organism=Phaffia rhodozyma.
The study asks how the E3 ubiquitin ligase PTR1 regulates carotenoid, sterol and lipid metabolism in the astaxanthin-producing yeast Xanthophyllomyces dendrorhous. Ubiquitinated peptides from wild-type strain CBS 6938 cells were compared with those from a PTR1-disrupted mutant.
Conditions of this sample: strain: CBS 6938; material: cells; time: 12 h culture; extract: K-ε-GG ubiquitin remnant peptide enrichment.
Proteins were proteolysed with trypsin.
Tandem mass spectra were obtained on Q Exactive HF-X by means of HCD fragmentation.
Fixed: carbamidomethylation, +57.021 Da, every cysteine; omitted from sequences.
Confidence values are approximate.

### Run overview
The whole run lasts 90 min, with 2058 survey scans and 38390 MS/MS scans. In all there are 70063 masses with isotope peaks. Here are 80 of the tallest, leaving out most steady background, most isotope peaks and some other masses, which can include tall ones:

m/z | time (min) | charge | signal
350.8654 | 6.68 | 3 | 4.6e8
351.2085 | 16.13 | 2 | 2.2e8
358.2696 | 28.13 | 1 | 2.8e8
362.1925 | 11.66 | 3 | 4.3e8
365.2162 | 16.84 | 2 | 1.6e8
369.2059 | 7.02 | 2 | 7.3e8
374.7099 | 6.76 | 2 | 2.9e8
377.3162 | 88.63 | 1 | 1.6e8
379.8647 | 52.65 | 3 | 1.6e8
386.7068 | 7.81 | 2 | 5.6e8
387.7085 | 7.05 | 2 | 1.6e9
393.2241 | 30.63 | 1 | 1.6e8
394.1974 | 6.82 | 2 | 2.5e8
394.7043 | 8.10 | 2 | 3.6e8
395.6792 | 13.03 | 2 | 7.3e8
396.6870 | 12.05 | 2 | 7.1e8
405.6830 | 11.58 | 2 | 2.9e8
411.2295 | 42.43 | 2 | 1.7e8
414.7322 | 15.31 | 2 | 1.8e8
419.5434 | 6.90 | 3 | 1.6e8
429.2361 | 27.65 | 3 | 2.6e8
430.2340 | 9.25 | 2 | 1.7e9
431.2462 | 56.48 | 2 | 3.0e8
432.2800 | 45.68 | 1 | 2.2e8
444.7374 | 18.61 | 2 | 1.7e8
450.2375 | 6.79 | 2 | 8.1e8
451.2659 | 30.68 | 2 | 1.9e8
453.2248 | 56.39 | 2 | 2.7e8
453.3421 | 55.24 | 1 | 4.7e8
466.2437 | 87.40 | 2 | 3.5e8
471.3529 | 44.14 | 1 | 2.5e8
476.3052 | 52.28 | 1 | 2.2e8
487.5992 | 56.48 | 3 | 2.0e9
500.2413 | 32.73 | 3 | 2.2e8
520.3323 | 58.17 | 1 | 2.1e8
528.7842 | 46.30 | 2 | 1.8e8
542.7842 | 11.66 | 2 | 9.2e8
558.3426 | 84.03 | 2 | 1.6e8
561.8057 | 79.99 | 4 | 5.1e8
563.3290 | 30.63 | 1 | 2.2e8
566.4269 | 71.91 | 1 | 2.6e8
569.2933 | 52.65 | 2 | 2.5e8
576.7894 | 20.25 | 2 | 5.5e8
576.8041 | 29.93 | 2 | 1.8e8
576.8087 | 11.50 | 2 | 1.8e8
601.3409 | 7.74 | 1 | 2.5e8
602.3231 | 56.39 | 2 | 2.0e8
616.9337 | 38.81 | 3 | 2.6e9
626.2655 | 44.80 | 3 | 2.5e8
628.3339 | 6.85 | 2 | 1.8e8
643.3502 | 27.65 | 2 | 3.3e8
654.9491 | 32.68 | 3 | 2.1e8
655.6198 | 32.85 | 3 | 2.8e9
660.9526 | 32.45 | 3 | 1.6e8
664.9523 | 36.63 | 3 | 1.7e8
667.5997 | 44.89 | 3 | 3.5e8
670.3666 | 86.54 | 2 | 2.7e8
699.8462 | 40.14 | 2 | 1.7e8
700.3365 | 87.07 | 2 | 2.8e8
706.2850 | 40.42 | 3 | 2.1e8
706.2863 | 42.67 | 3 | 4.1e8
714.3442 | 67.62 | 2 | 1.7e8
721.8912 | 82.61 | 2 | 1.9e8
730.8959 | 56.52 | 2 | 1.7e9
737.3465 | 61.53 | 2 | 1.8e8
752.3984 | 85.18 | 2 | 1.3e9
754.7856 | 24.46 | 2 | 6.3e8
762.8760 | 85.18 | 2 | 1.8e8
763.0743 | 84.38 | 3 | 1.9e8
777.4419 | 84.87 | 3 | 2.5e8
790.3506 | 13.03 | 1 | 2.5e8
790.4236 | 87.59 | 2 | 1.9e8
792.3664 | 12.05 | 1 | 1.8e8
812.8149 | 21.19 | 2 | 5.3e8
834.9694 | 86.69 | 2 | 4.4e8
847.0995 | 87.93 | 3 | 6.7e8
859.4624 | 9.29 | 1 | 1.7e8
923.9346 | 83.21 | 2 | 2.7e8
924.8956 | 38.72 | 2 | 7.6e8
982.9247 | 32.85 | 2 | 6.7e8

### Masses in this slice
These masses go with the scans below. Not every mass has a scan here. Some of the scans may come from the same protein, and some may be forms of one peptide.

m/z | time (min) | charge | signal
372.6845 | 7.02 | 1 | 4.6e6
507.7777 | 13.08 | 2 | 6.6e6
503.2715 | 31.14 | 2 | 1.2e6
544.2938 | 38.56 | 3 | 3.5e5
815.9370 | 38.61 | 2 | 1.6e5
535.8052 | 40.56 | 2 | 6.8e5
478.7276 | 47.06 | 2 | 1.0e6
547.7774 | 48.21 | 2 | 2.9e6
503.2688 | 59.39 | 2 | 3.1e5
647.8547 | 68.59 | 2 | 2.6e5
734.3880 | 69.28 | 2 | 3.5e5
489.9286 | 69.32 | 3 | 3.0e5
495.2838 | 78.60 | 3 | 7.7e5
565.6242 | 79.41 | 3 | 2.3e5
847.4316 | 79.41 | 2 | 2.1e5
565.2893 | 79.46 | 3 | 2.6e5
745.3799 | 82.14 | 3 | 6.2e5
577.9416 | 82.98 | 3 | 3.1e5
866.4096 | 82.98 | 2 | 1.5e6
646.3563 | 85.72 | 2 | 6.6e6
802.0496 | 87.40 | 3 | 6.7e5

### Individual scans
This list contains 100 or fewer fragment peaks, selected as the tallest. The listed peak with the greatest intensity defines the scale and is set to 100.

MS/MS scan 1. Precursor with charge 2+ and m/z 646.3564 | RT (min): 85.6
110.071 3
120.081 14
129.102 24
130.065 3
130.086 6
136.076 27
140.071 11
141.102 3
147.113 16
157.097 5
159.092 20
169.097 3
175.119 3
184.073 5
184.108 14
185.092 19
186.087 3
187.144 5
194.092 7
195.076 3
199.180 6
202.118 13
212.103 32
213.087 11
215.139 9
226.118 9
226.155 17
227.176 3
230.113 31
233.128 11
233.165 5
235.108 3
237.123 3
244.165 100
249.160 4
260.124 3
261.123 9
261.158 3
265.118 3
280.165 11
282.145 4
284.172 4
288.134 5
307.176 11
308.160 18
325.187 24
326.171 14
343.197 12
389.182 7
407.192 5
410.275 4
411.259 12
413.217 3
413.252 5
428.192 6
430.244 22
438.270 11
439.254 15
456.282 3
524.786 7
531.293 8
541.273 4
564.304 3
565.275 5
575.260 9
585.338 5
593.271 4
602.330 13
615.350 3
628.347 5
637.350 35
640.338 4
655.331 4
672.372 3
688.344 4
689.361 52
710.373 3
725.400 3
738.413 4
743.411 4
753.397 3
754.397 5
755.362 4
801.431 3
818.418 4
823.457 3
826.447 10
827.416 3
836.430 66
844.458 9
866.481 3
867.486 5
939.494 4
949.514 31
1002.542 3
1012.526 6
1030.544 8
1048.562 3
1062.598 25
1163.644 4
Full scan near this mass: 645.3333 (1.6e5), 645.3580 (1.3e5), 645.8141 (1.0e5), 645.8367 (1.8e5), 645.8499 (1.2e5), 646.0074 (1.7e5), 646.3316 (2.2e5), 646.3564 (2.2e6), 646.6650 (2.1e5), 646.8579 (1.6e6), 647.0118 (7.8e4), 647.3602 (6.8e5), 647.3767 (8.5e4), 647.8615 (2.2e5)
Match: QTLLFSATWPK, very high
Identified fragments:
- 147.113: y1
- 244.165: y2
- 430.244: y3
- 531.293: y4
- 602.330: y5
- 689.361: y6
- 836.430: y7
- 949.514: y8
- 1062.598: y9
- 1163.644: y10
- 230.113: b2
- 343.197: b3
- 456.282: b4
- 129.102: y1-H2O
- 130.086: y1-NH3
- 226.155: y2-H2O
- 413.217: y3-NH3
- 818.418: y7-H2O
- 212.103: b2-H2O
- 213.087: b2-NH3
- 325.187: b3-H2O
- 326.171: b3-NH3
- 438.270: b4-H2O
- 439.254: b4-NH3
- 585.338: b5-H2O
- 672.372: b6-H2O
- 743.411: b7-H2O
- 844.458: b8-H2O
- 1030.544: b9-H2O
- 202.118: a2
- 637.350: precursor-H2O 2+
- 187.144: internal-TL-CO
- 199.180: internal-LL-CO
- 215.139: internal-TL
- 227.176: internal-LL
- 233.165: internal-LF-CO
- 235.108: internal-FS
- 260.124: internal-SAT
- 261.158: internal-LF
- 288.134: internal-TW
- 407.192: internal-FSAT
- 120.081: immonium F
- 159.092: immonium W

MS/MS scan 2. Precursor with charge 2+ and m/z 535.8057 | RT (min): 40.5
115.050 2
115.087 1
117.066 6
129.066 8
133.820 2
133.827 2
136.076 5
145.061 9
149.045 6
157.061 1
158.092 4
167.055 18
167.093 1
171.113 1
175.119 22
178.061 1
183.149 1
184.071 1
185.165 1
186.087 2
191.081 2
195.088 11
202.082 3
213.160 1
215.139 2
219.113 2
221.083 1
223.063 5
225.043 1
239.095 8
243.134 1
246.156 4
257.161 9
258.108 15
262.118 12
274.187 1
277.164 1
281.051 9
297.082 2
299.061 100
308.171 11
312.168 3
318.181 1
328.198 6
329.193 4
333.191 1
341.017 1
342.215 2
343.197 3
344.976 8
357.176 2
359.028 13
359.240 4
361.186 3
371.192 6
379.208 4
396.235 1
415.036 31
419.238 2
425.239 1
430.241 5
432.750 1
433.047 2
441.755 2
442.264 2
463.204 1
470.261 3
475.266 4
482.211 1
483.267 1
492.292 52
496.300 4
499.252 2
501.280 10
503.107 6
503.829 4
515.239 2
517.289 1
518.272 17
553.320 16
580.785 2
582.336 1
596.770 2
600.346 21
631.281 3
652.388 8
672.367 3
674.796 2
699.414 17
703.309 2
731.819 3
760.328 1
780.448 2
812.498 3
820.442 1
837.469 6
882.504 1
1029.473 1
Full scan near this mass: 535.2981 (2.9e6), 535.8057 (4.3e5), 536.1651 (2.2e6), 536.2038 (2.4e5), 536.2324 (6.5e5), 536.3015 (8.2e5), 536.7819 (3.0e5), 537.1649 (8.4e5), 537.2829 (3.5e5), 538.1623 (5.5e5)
Match: GAEIVVATPGR isolated at M+1, very high
Identified fragments:
- 175.119: y1
- 329.193: y3
- 430.241: y4
- 501.280: y5
- 600.346: y6
- 699.414: y7
- 812.498: y8
- 129.066: b2
- 258.108: b3
- 371.192: b4
- 470.261: b5
- 158.092: y1-NH3
- 312.168: y3-NH3
- 483.267: y5-H2O
- 582.336: y6-H2O
- 343.197: a4
- 442.264: a5

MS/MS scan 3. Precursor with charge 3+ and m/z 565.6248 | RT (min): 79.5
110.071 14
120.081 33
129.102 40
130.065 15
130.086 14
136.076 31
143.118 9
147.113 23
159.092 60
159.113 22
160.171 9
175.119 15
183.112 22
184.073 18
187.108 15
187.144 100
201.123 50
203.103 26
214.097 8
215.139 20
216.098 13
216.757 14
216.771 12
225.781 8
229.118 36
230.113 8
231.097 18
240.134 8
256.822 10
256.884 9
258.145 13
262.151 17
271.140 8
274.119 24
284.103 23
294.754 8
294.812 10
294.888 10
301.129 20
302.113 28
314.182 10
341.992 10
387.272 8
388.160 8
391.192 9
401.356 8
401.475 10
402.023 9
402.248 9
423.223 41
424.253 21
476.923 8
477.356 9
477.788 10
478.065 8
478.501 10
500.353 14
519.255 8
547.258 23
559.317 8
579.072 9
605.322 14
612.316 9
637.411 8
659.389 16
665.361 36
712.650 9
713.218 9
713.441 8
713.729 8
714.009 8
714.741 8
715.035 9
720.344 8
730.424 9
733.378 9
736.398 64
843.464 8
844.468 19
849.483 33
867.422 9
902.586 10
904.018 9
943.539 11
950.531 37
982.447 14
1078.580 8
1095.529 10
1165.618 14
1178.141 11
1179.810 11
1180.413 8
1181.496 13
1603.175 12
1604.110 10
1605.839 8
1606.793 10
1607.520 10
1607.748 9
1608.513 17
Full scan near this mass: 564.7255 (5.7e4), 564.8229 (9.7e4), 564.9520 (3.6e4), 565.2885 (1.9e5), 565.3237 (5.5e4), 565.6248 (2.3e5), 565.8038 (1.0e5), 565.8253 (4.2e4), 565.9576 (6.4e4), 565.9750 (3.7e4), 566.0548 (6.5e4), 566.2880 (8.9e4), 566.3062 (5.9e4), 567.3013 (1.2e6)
Match: IDWNSQTLAK[GG]FEK isolated at M+1, very high
Identified fragments:
- 147.113: y1
- 423.223: y3
- 665.361: y4
- 736.398: y5
- 849.483: y6
- 950.531: y7
- 1078.580: y8
- 1165.618: y9
- 733.378: y11 2+
- 229.118: b2
- 129.102: y1-H2O
- 130.086: y1-NH3
- 258.145: y2-H2O
- 201.123: a2
- 388.160: internal-WNS
- 519.255: internal-K[GG]FE
- 120.081: immonium F
- 159.092: immonium W

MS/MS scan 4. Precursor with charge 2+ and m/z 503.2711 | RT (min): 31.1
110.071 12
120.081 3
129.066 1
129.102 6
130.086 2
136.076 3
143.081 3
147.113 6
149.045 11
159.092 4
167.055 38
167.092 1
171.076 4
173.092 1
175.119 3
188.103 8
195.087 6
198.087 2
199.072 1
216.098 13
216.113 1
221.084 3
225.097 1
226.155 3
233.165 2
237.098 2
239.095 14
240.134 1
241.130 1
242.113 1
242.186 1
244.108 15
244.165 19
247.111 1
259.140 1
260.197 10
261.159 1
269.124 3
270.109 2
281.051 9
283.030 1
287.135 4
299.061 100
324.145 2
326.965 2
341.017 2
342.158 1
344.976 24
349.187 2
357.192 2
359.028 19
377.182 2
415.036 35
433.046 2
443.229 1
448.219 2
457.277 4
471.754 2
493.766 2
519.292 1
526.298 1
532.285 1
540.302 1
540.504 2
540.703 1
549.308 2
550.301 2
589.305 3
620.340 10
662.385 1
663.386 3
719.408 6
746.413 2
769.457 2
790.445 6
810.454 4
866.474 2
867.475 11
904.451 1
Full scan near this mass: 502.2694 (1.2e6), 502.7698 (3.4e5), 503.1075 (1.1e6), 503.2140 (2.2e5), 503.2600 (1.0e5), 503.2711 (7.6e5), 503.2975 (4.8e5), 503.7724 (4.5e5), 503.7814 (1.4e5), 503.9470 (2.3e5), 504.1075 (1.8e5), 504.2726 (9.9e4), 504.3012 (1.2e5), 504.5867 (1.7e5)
Match: NTAVYGGVPK, very high
Identified fragments:
- 147.113: y1
- 244.165: y2
- 457.277: y5
- 620.340: y6
- 719.408: y7
- 790.445: y8
- 216.098: b2
- 287.135: b3
- 129.102: y1-H2O
- 130.086: y1-NH3
- 226.155: y2-H2O
- 198.087: b2-H2O
- 199.072: b2-NH3
- 269.124: b3-H2O
- 270.109: b3-NH3
- 188.103: a2
- 259.140: a3
- 136.076: immonium Y

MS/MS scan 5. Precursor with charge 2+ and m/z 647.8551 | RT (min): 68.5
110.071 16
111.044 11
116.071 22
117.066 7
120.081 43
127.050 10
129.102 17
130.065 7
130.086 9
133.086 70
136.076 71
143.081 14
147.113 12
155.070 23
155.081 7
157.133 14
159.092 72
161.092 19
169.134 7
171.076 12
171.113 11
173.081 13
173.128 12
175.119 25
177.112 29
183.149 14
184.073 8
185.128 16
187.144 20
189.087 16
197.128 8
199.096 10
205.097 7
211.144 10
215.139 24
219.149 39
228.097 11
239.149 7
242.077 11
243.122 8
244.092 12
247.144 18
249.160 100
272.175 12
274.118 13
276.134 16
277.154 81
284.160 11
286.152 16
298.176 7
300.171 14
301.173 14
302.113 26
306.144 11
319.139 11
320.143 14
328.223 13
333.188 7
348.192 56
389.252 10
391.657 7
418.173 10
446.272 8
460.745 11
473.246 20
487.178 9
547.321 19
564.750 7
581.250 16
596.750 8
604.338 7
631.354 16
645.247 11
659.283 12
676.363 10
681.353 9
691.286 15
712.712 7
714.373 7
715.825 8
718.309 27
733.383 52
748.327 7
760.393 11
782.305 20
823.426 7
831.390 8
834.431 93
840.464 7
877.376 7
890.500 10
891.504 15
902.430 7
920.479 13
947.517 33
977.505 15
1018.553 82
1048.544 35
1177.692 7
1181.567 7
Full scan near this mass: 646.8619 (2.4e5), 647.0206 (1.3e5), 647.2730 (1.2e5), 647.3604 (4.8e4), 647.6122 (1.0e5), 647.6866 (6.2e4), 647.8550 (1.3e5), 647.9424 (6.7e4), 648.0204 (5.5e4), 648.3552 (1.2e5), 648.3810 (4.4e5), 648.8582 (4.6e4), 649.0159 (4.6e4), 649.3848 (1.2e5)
Match: YLALTGETITGR, very high
Identified fragments:
- 175.119: y1
- 333.188: y3
- 446.272: y4
- 547.321: y5
- 676.363: y6
- 733.383: y7
- 834.431: y8
- 947.517: y9
- 1018.553: y10
- 277.154: b2
- 348.192: b3
- 249.160: a2
- 136.076: immonium Y

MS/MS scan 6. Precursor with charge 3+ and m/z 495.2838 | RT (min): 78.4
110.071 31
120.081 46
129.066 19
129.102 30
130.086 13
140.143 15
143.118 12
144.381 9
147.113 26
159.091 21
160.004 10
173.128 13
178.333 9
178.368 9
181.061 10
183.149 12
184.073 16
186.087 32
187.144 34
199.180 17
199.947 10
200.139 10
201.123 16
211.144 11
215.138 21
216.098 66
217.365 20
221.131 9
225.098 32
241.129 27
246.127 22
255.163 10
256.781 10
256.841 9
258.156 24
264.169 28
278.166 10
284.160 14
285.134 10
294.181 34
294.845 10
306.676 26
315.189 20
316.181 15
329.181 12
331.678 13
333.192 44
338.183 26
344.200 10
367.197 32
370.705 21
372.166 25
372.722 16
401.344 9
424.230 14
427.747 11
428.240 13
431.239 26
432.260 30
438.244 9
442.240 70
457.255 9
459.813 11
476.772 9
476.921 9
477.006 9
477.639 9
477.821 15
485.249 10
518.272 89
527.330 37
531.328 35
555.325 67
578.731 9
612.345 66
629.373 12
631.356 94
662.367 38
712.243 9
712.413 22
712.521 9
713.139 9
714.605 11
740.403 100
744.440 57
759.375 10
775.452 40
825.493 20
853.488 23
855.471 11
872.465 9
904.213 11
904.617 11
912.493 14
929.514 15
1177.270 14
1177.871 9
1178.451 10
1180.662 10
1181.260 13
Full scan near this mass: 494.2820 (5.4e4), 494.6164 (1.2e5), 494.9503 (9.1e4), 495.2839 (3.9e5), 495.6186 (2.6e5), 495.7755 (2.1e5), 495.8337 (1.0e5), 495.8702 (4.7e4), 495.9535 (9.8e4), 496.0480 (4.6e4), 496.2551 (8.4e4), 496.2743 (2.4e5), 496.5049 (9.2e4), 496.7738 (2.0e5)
Match: TRPSIGQLISHFK, very high
Identified fragments:
- 147.113: y1
- 294.181: y2
- 431.239: y3
- 518.272: y4
- 631.356: y5
- 316.181: y5 2+
- 744.440: y6
- 372.722: y6 2+
- 929.514: y8
- 258.156: b2
- 442.240: b4
- 555.325: b5
- 278.166: b5 2+
- 612.345: b6
- 306.676: b6 2+
- 740.403: b7
- 370.705: b7 2+
- 853.488: b8
- 129.102: y1-H2O
- 130.086: y1-NH3
- 855.471: y7-NH3
- 427.747: y7-H2O 2+
- 428.240: y7-NH3 2+
- 912.493: y8-NH3
- 241.129: b2-NH3
- 338.183: b3-NH3
- 424.230: b4-H2O
- 527.330: a5
- 712.413: a7
- 825.493: a8
- 173.128: internal-SI-CO
- 186.087: internal-GQ
- 201.123: internal-SI
- 225.098: internal-SH
- 285.134: internal-HF
- 372.166: internal-SHF
- 485.249: internal-ISHF
- 110.071: immonium H
- 120.081: immonium F
Apparently also in the isolation window: TNLMVVWK (2+, m/z 495.78): b2 216.098, b3 329.181, y2 333.192, y3 432.260, y4 531.328, y5 662.367, y6 775.452

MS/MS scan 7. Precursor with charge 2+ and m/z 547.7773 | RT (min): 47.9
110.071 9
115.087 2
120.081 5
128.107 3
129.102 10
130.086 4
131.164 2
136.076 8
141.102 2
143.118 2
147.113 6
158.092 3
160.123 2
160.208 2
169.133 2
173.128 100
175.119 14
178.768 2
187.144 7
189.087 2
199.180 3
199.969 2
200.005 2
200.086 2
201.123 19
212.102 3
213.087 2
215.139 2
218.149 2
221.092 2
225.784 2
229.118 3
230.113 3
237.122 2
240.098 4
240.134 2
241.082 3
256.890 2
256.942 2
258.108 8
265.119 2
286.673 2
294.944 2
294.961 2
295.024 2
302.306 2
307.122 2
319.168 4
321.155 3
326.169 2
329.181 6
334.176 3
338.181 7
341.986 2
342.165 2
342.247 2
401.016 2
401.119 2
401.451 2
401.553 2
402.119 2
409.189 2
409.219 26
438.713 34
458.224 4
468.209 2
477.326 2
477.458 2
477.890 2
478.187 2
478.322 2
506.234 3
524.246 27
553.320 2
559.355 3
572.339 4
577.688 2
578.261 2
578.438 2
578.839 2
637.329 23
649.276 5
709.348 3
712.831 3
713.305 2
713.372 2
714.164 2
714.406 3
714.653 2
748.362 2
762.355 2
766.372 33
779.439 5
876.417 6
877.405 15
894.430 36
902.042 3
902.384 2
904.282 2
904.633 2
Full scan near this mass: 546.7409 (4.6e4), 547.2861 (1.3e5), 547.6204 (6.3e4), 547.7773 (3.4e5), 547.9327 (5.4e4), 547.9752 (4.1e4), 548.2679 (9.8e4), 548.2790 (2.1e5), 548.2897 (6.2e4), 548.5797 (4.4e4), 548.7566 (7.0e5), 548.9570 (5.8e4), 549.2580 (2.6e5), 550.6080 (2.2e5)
Match: SIQEIDAYR, very high
Identified fragments:
- 175.119: y1
- 338.181: y2
- 409.219: y3
- 524.246: y4
- 637.329: y5
- 319.168: y5 2+
- 766.372: y6
- 894.430: y7
- 201.123: b2
- 329.181: b3
- 458.224: b4
- 158.092: y1-NH3
- 321.155: y2-NH3
- 506.234: y4-H2O
- 748.362: y6-H2O
- 876.417: y7-H2O
- 877.405: y7-NH3
- 438.713: y7-H2O 2+
- 173.128: a2
- 229.118: internal-ID
- 230.113: internal-QE-CO
- 240.098: internal-QE-H2O
- 258.108: internal-QE
- 136.076: immonium Y

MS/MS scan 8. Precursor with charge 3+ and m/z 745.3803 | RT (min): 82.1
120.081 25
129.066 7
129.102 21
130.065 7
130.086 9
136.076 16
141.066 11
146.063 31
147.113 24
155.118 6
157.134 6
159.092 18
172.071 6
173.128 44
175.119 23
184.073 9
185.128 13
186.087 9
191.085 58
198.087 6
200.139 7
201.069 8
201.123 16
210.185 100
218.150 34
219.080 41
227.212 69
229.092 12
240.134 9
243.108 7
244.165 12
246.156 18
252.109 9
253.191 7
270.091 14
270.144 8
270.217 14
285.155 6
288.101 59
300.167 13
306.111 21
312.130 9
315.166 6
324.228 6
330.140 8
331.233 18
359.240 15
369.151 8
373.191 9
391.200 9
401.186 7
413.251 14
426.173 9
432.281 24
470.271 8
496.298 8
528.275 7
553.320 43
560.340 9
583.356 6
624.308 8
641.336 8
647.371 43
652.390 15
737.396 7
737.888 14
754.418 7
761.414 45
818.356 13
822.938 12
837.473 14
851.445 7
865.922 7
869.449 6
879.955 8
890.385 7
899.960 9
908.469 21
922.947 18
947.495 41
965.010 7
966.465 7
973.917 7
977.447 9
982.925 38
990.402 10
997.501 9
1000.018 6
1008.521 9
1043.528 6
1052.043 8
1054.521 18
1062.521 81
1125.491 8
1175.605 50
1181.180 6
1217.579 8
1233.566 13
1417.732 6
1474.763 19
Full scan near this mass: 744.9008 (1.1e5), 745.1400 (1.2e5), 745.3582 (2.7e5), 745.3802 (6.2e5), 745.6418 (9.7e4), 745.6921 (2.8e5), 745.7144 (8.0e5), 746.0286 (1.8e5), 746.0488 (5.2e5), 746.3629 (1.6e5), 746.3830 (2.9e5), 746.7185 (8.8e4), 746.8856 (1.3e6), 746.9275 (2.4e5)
Match: MSSLGNGLGK[GG]IDWNSQTLAK, very high
Identified fragments:
- 147.113: y1
- 218.150: y2
- 331.233: y3
- 432.281: y4
- 560.340: y5
- 647.371: y6
- 761.414: y7
- 947.495: y8
- 1062.521: y9
- 1175.605: y10
- 1417.732: y11
- 1474.763: y12
- 737.888: y12 2+
- 822.938: y14 2+
- 879.955: y15 2+
- 908.469: y16 2+
- 965.010: y17 2+
- 1008.521: y18 2+
- 1052.043: y19 2+
- 219.080: b2
- 306.111: b3
- 129.102: y1-H2O
- 130.086: y1-NH3
- 200.139: y2-H2O
- 201.123: y2-NH3
- 899.960: y16-NH3 2+
- 1000.018: y18-NH3 2+
- 1043.528: y19-NH3 2+
- 201.069: b2-H2O
- 288.101: b3-H2O
- 401.186: b4-H2O
- 191.085: a2
- 157.134: internal-LA-CO
- 172.071: internal-GN
- 185.128: internal-LA
- 229.092: internal-GNG
- 285.155: internal-LGN
- 300.167: internal-GK[GG]
- 312.130: internal-NSQ-H2O
- 330.140: internal-NSQ
- 413.251: internal-LGK[GG]
- 470.271: internal-GLGK[GG]
- 528.275: internal-GK[GG]ID
- 159.092: immonium W

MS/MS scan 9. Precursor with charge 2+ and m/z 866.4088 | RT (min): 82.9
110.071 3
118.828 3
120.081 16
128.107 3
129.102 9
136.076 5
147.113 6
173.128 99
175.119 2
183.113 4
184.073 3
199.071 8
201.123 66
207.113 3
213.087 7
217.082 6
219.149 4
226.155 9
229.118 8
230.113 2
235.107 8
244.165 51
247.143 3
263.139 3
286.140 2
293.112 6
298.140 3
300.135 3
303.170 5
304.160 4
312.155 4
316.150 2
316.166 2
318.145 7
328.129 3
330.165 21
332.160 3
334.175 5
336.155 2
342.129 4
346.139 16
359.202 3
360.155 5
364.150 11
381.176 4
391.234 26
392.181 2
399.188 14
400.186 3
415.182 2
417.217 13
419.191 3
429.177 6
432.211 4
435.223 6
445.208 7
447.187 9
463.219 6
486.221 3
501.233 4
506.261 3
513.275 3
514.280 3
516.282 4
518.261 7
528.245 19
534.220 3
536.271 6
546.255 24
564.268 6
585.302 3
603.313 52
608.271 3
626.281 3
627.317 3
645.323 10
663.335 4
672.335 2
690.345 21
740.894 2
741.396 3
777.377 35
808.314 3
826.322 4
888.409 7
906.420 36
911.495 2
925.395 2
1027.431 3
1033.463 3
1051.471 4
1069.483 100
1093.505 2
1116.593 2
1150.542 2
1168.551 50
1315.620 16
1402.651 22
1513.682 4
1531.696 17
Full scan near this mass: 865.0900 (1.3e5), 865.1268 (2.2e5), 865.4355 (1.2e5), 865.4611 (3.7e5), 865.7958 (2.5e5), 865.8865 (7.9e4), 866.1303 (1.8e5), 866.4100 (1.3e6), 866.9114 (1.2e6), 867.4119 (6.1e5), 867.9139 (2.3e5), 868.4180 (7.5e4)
Match: TVESFVYESSPDFPK, very high
Identified fragments:
- 147.113: y1
- 244.165: y2
- 391.234: y3
- 506.261: y4
- 603.313: y5
- 690.345: y6
- 777.377: y7
- 906.420: y8
- 1069.483: y9
- 1168.551: y10
- 1315.620: y11
- 1402.651: y12
- 1531.696: y13
- 201.123: b2
- 330.165: b3
- 564.268: b5
- 663.335: b6
- 129.102: y1-H2O
- 226.155: y2-H2O
- 585.302: y5-H2O
- 672.335: y6-H2O
- 888.409: y8-H2O
- 1051.471: y9-H2O
- 1150.542: y10-H2O
- 1513.682: y13-H2O
- 183.113: b2-H2O
- 312.155: b3-H2O
- 399.188: b4-H2O
- 546.255: b5-H2O
- 645.323: b6-H2O
- 173.128: a2
- 536.271: a5
- 199.071: internal-ES-H2O
- 207.113: internal-SF-CO
- 213.087: internal-PD
- 217.082: internal-ES
- 219.149: internal-FV-CO
- 229.118: internal-VE
- 235.107: internal-SF
- 247.143: internal-FV
- 263.139: internal-VY
- 293.112: internal-YE
- 298.140: internal-VES-H2O
- 316.150: internal-VES
- 316.166: internal-SFV-H2O
- 334.175: internal-SFV
- 346.139: internal-ESF-H2O
- 360.155: internal-PDF
- 364.150: internal-ESF
- 392.181: internal-VYE
- 447.187: internal-SPDF
- 463.219: internal-VESF
- 120.081: immonium F
- 136.076: immonium Y

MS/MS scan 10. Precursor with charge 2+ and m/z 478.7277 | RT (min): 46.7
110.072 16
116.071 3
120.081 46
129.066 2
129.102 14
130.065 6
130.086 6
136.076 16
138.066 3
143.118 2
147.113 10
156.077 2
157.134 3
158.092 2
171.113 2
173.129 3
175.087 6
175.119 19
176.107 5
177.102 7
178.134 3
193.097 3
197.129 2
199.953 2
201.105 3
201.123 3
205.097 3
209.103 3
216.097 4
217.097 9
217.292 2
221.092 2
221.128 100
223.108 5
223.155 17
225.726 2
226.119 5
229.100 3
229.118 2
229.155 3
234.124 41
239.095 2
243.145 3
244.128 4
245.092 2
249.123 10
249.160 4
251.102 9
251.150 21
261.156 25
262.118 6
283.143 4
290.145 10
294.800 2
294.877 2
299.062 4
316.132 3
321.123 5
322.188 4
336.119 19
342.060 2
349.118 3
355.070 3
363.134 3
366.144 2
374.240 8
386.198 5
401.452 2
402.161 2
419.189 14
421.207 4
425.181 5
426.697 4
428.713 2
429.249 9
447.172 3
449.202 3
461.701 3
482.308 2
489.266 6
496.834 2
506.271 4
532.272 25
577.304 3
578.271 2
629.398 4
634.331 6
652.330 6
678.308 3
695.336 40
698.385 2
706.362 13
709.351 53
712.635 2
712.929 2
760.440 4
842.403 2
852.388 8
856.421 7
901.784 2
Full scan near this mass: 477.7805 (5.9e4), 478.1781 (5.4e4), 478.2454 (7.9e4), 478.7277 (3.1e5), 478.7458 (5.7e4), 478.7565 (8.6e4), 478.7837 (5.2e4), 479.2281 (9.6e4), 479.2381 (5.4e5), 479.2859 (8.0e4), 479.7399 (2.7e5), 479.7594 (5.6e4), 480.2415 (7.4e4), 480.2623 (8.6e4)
Match: NFYIEDR, very high
Identified fragments:
- 175.119: y1
- 290.145: y2
- 419.189: y3
- 532.272: y4
- 695.336: y5
- 842.403: y6
- 262.118: b2
- 425.181: b3
- 158.092: y1-NH3
- 402.161: y3-NH3
- 678.308: y5-NH3
- 245.092: b2-NH3
- 234.124: a2
- 120.081: immonium F
- 136.076: immonium Y
Apparently also in the isolation window: TFGYDINK (2+, m/z 479.24): y1 147.113, b2 249.123, y2 261.156, y3 374.240, y4 489.266, y5 652.330, y6 709.351, y7 856.421

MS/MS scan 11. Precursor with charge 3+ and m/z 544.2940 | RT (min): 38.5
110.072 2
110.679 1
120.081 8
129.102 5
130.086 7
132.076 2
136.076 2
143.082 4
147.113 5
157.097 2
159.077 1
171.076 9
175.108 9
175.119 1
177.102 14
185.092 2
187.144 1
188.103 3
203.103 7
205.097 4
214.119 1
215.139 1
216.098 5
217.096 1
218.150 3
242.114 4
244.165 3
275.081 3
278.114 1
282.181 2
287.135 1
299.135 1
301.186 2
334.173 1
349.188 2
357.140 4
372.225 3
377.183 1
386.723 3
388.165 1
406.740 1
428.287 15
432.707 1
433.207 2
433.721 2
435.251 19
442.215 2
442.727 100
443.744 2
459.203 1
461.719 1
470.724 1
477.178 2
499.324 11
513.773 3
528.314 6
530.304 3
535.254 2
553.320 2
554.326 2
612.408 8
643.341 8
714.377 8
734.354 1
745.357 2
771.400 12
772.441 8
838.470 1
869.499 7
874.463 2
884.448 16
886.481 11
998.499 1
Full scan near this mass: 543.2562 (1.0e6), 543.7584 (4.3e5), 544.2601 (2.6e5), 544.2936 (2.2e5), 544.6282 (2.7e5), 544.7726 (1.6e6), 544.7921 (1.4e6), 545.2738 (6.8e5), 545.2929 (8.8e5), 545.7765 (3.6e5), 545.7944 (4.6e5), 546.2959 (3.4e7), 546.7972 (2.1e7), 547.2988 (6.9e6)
Relative to scan 4, this peptide measures about 625.33 Da heavier. Shared peaks include that scan's b2 and b3. Shifted by that mass: scan 4's y1 to 772.441 (y6 here), y2 to 869.499 (y7 here).
Match: NTAVYGGVPK[GG]GGQIR, high
Identified fragments:
- 175.119: y1
- 530.304: y5
- 772.441: y6
- 386.723: y6 2+
- 869.499: y7
- 435.251: y7 2+
- 216.098: b2
- 287.135: b3
- 745.357: b8-NH3
- 188.103: a2
- 136.076: immonium Y

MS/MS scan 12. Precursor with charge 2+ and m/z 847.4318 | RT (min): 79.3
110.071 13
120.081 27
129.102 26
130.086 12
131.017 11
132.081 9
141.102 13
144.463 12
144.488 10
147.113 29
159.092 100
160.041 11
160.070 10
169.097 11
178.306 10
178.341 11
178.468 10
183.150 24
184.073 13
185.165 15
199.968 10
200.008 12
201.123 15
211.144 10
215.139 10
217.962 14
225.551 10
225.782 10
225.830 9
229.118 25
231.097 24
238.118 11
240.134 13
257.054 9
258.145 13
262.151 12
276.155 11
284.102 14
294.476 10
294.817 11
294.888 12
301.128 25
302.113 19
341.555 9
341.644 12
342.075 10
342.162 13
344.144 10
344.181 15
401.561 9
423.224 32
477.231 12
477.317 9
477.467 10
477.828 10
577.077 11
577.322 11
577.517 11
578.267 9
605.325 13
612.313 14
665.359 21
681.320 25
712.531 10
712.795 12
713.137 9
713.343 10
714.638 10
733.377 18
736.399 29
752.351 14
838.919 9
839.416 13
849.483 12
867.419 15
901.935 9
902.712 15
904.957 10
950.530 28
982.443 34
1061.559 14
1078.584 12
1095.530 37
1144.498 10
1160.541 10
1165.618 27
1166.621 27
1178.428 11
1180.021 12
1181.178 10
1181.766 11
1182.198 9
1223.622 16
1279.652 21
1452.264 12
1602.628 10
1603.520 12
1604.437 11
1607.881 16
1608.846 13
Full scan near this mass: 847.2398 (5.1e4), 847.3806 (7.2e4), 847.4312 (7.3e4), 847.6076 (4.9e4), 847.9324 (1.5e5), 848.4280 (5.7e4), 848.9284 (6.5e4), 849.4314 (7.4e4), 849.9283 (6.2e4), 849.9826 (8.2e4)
Match: IDWNSQTLAK[GG]FEK, very high
Identified fragments:
- 147.113: y1
- 276.155: y2
- 423.224: y3
- 665.359: y4
- 736.399: y5
- 849.483: y6
- 950.530: y7
- 1078.584: y8
- 1165.618: y9
- 1279.652: y10
- 733.377: y11 2+
- 229.118: b2
- 129.102: y1-H2O
- 130.086: y1-NH3
- 258.145: y2-H2O
- 1061.559: y8-NH3
- 201.123: a2
- 838.919: precursor-NH3 2+
- 120.081: immonium F
- 159.092: immonium W
- 839.416: precursor-NH3 2+ M+1
- 1166.621: y9 M+1

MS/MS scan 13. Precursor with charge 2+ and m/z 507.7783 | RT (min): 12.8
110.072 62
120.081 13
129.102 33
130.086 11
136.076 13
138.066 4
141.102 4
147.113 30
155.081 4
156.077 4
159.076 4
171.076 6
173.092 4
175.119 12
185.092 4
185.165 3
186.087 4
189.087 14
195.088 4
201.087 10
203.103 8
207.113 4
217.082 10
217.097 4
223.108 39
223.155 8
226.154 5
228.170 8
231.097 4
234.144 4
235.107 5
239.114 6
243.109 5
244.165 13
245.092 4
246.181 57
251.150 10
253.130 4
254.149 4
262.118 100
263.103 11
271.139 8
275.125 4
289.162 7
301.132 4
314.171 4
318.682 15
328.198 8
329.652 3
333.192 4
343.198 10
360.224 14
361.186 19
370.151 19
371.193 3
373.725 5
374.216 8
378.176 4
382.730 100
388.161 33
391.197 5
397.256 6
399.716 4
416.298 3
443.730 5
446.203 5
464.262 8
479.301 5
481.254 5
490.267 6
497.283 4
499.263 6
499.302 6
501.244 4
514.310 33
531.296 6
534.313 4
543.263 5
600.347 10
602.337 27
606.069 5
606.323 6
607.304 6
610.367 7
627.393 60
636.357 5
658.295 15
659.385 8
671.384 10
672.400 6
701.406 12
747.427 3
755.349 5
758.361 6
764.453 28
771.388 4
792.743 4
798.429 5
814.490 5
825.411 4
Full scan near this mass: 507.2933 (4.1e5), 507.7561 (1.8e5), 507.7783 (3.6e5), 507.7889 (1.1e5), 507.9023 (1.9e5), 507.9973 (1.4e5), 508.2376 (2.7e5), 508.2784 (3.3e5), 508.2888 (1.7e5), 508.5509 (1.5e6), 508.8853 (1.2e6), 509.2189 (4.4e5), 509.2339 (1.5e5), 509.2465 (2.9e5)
Match: SYHLNRPK, very high
Identified fragments:
- 147.113: y1
- 244.165: y2
- 514.310: y4
- 627.393: y5
- 764.453: y6
- 382.730: y6 2+
- 464.262: y7 2+
- 388.161: b3
- 501.244: b4
- 771.388: b6
- 129.102: y1-H2O
- 130.086: y1-NH3
- 226.154: y2-H2O
- 497.283: y4-NH3
- 610.367: y5-NH3
- 747.427: y6-NH3
- 374.216: y6-NH3 2+
- 370.151: b3-H2O
- 223.108: a2
- 499.263: precursor-NH3 2+
- 223.155: internal-HL-CO
- 251.150: internal-HL
- 301.132: internal-YH
- 110.072: immonium H
- 136.076: immonium Y

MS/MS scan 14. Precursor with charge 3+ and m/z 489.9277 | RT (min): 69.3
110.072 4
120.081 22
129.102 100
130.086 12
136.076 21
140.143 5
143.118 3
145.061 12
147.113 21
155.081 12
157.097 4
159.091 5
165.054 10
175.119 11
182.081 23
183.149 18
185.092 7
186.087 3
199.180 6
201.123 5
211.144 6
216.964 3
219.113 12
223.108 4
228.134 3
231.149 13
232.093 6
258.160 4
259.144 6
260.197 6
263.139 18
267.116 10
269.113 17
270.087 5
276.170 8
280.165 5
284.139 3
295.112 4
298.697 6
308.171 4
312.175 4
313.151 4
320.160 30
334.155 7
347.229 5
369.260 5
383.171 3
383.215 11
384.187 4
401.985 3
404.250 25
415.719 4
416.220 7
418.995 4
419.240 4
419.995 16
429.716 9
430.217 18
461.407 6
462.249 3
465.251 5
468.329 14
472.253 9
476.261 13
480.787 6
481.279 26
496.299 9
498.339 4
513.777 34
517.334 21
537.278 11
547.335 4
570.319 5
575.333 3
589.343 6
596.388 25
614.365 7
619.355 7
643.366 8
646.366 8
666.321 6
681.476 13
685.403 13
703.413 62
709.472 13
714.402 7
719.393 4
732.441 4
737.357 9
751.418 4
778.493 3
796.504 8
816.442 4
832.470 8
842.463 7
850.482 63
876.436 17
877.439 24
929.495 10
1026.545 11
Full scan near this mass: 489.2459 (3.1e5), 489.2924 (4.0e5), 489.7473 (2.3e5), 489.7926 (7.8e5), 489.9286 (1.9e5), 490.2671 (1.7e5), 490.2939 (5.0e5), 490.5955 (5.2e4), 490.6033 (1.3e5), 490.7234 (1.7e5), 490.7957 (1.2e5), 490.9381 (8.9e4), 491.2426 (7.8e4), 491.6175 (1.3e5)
Match: SGSPLPSGAAFLAHR, high
Identified fragments:
- 175.119: y1
- 312.175: y2
- 383.215: y3
- 496.299: y4
- 643.366: y5
- 714.402: y6
- 842.463: y8
- 929.495: y9
- 465.251: y9 2+
- 1026.545: y10
- 513.777: y10 2+
- 570.319: y11 2+
- 145.061: b2
- 232.093: b3
- 110.072: immonium H
- 120.081: immonium F
Apparently also in the isolation window: KFWLGSLK (2+, m/z 489.79): y1 147.113, y2 260.197, b2 276.170, y3 347.229, y4 404.250, b3 462.249, y5 517.334, b4 575.333, y6 703.413, b7 832.470, y7 850.482

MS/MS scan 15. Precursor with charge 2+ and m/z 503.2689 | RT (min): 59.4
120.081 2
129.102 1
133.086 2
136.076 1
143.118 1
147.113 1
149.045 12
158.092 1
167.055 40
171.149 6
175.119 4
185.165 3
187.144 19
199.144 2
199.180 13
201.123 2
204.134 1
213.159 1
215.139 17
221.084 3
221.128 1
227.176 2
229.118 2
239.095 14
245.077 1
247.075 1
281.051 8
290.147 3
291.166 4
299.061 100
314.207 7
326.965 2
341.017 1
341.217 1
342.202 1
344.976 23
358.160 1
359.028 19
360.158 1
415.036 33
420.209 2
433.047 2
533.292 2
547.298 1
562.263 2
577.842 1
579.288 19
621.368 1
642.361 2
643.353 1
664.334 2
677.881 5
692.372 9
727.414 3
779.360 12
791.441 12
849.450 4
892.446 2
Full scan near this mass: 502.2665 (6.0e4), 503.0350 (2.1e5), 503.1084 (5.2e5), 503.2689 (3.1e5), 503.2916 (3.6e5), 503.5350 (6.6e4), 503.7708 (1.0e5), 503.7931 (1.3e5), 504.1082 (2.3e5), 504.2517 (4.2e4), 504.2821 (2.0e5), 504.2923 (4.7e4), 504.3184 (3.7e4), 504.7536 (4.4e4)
Match: LIDMLESGK, high
Identified fragments:
- 147.113: y1
- 204.134: y2
- 291.166: y3
- 420.209: y4
- 533.292: y5
- 664.334: y6
- 779.360: y7
- 892.446: y8
- 227.176: b2
- 342.202: b3
- 129.102: y1-H2O
- 199.180: a2
- 314.207: a3

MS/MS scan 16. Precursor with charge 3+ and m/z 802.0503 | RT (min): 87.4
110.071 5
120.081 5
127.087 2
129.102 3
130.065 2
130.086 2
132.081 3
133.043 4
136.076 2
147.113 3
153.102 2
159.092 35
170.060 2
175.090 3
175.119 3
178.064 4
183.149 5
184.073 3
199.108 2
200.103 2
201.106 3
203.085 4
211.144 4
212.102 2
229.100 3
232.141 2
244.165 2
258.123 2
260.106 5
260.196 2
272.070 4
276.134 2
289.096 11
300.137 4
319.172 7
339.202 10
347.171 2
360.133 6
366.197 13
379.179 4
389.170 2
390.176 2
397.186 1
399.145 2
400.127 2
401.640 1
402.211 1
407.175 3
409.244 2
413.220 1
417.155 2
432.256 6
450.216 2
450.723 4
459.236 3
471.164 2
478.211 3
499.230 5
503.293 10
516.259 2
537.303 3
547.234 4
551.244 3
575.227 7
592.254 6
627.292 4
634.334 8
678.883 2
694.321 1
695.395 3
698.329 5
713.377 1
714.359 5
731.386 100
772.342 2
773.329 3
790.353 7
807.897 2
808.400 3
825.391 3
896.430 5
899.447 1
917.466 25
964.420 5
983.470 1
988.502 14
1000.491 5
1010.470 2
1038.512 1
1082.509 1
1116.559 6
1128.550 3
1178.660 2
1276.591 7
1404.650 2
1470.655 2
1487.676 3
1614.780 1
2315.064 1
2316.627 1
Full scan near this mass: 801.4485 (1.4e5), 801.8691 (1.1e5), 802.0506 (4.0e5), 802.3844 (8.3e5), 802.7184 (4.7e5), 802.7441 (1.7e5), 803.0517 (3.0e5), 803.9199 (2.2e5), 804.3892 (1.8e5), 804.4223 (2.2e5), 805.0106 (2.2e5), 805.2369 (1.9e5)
Match: AMGFANPTPIQCQAWPMALSGR, very high
Identified fragments:
- 175.119: y1
- 232.141: y2
- 319.172: y3
- 432.256: y4
- 503.293: y5
- 634.334: y6
- 731.386: y7
- 366.197: y7 2+
- 917.466: y8
- 459.236: y8 2+
- 988.502: y9
- 1116.559: y10
- 1276.591: y11
- 1404.650: y12
- 1614.780: y14
- 807.897: y14 2+
- 203.085: b2
- 260.106: b3
- 407.175: b4
- 478.211: b5
- 592.254: b6
- 790.353: b8
- 1000.491: b10
- 1128.550: b11
- 1487.676: b14
- 713.377: y7-H2O
- 714.359: y7-NH3
- 899.447: y8-H2O
- 450.723: y8-NH3 2+
- 694.321: y12-NH3 2+
- 575.227: b6-NH3
- 772.342: b8-H2O
- 773.329: b8-NH3
- 983.470: b10-NH3
- 1470.655: b14-NH3
- 175.090: a2
- 379.179: a4
- 450.216: a5
- 183.149: internal-PI-CO
- 199.108: internal-PT
- 200.103: internal-QA
- 201.106: internal-PM-CO
- 211.144: internal-PI
- 212.102: internal-NP
- 229.100: internal-PM
- 258.123: internal-AW
- 276.134: internal-GFA
- 289.096: internal-QC
- 300.137: internal-PMA
- 339.202: internal-PIQ
- 360.133: internal-CQA
- 390.176: internal-GFAN
- 409.244: internal-PTPI
- 413.220: internal-PMAL
- 417.155: internal-QCQ
- 499.230: internal-PIQC
- 537.303: internal-PTPIQ
- 627.292: internal-PIQCQ
- 698.329: internal-PIQCQA
- 120.081: immonium F
- 133.043: immonium C(cam)
- 159.092: immonium W
- 808.400: y14 2+ M+1

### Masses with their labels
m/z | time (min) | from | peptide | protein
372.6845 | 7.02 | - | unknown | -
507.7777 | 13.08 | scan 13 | SYHLNRPK | 3-hydroxyisobutyryl-CoA hydrolase (A0A0F7SUR0)
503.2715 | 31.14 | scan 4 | NTAVYGGVPK | ATP-dependent RNA helicase DBP2-A (A0A0F7SPJ4)
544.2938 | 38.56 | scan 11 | NTAVYGGVPK[GG]GGQIR | ATP-dependent RNA helicase DBP2-A (A0A0F7SPJ4)
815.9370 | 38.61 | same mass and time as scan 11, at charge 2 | NTAVYGGVPK[GG]GGQIR | ATP-dependent RNA helicase DBP2-A (A0A0F7SPJ4)
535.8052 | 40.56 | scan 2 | GAEIVVATPGR isolated at M+1 | ATP-dependent RNA helicase DBP2-A (A0A0F7SPJ4)
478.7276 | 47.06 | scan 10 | NFYIEDR | ATP-dependent RNA helicase DBP2-A (A0A0F7SPJ4)
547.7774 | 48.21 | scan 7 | SIQEIDAYR | ATP-dependent RNA helicase DBP2-A (A0A0F7SPJ4)
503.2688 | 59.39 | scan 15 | LIDMLESGK | ATP-dependent RNA helicase DBP2-A (A0A0F7SPJ4)
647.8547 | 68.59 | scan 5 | YLALTGETITGR | 3-hydroxyisobutyryl-CoA hydrolase (A0A0F7SUR0)
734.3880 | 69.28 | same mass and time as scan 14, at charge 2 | SGSPLPSGAAFLAHR | Transcription initiation factor IIF subunit alpha (A0A0F7SHP8)
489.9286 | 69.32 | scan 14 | SGSPLPSGAAFLAHR | Transcription initiation factor IIF subunit alpha (A0A0F7SHP8)
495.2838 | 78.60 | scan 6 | TRPSIGQLISHFK | Transcription initiation factor IIF subunit alpha (A0A0F7SHP8)
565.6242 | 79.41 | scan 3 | IDWNSQTLAK[GG]FEK isolated at M+1 | ATP-dependent RNA helicase DBP2-A (A0A0F7SPJ4)
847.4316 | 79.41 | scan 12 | IDWNSQTLAK[GG]FEK | ATP-dependent RNA helicase DBP2-A (A0A0F7SPJ4)
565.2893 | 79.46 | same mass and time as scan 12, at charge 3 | IDWNSQTLAK[GG]FEK | ATP-dependent RNA helicase DBP2-A (A0A0F7SPJ4)
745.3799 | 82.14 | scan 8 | MSSLGNGLGK[GG]IDWNSQTLAK | ATP-dependent RNA helicase DBP2-A (A0A0F7SPJ4)
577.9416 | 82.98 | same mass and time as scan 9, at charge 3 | TVESFVYESSPDFPK | 3-hydroxyisobutyryl-CoA hydrolase (A0A0F7SUR0)
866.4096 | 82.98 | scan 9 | TVESFVYESSPDFPK | 3-hydroxyisobutyryl-CoA hydrolase (A0A0F7SUR0)
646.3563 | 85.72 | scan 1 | QTLLFSATWPK | ATP-dependent RNA helicase DBP2-A (A0A0F7SPJ4)
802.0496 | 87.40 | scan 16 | AMGFANPTPIQCQAWPMALSGR | ATP-dependent RNA helicase DBP2-A (A0A0F7SPJ4)

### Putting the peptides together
- Scans 1, 2, 3, 4, 7, 8, 10, 11, 12, 15 and 16: 10 peptides of ATP-dependent RNA helicase DBP2-A (A0A0F7SPJ4, Phaffia rhodozyma). These scans cover residues 62-91, 97-105, 139-160, 226-240, 245-264 and 302-312 of its 567 residues.
- Scans 5, 9 and 13: 3 peptides of 3-hydroxyisobutyryl-CoA hydrolase (A0A0F7SUR0, Phaffia rhodozyma). These scans cover residues 67-74, 226-237 and 425-439 of its 581 residues.
- Scans 6 and 14: 2 peptides of Transcription initiation factor IIF subunit alpha (A0A0F7SHP8, Phaffia rhodozyma). These scans cover residues 600-614 and 708-720 of its 762 residues.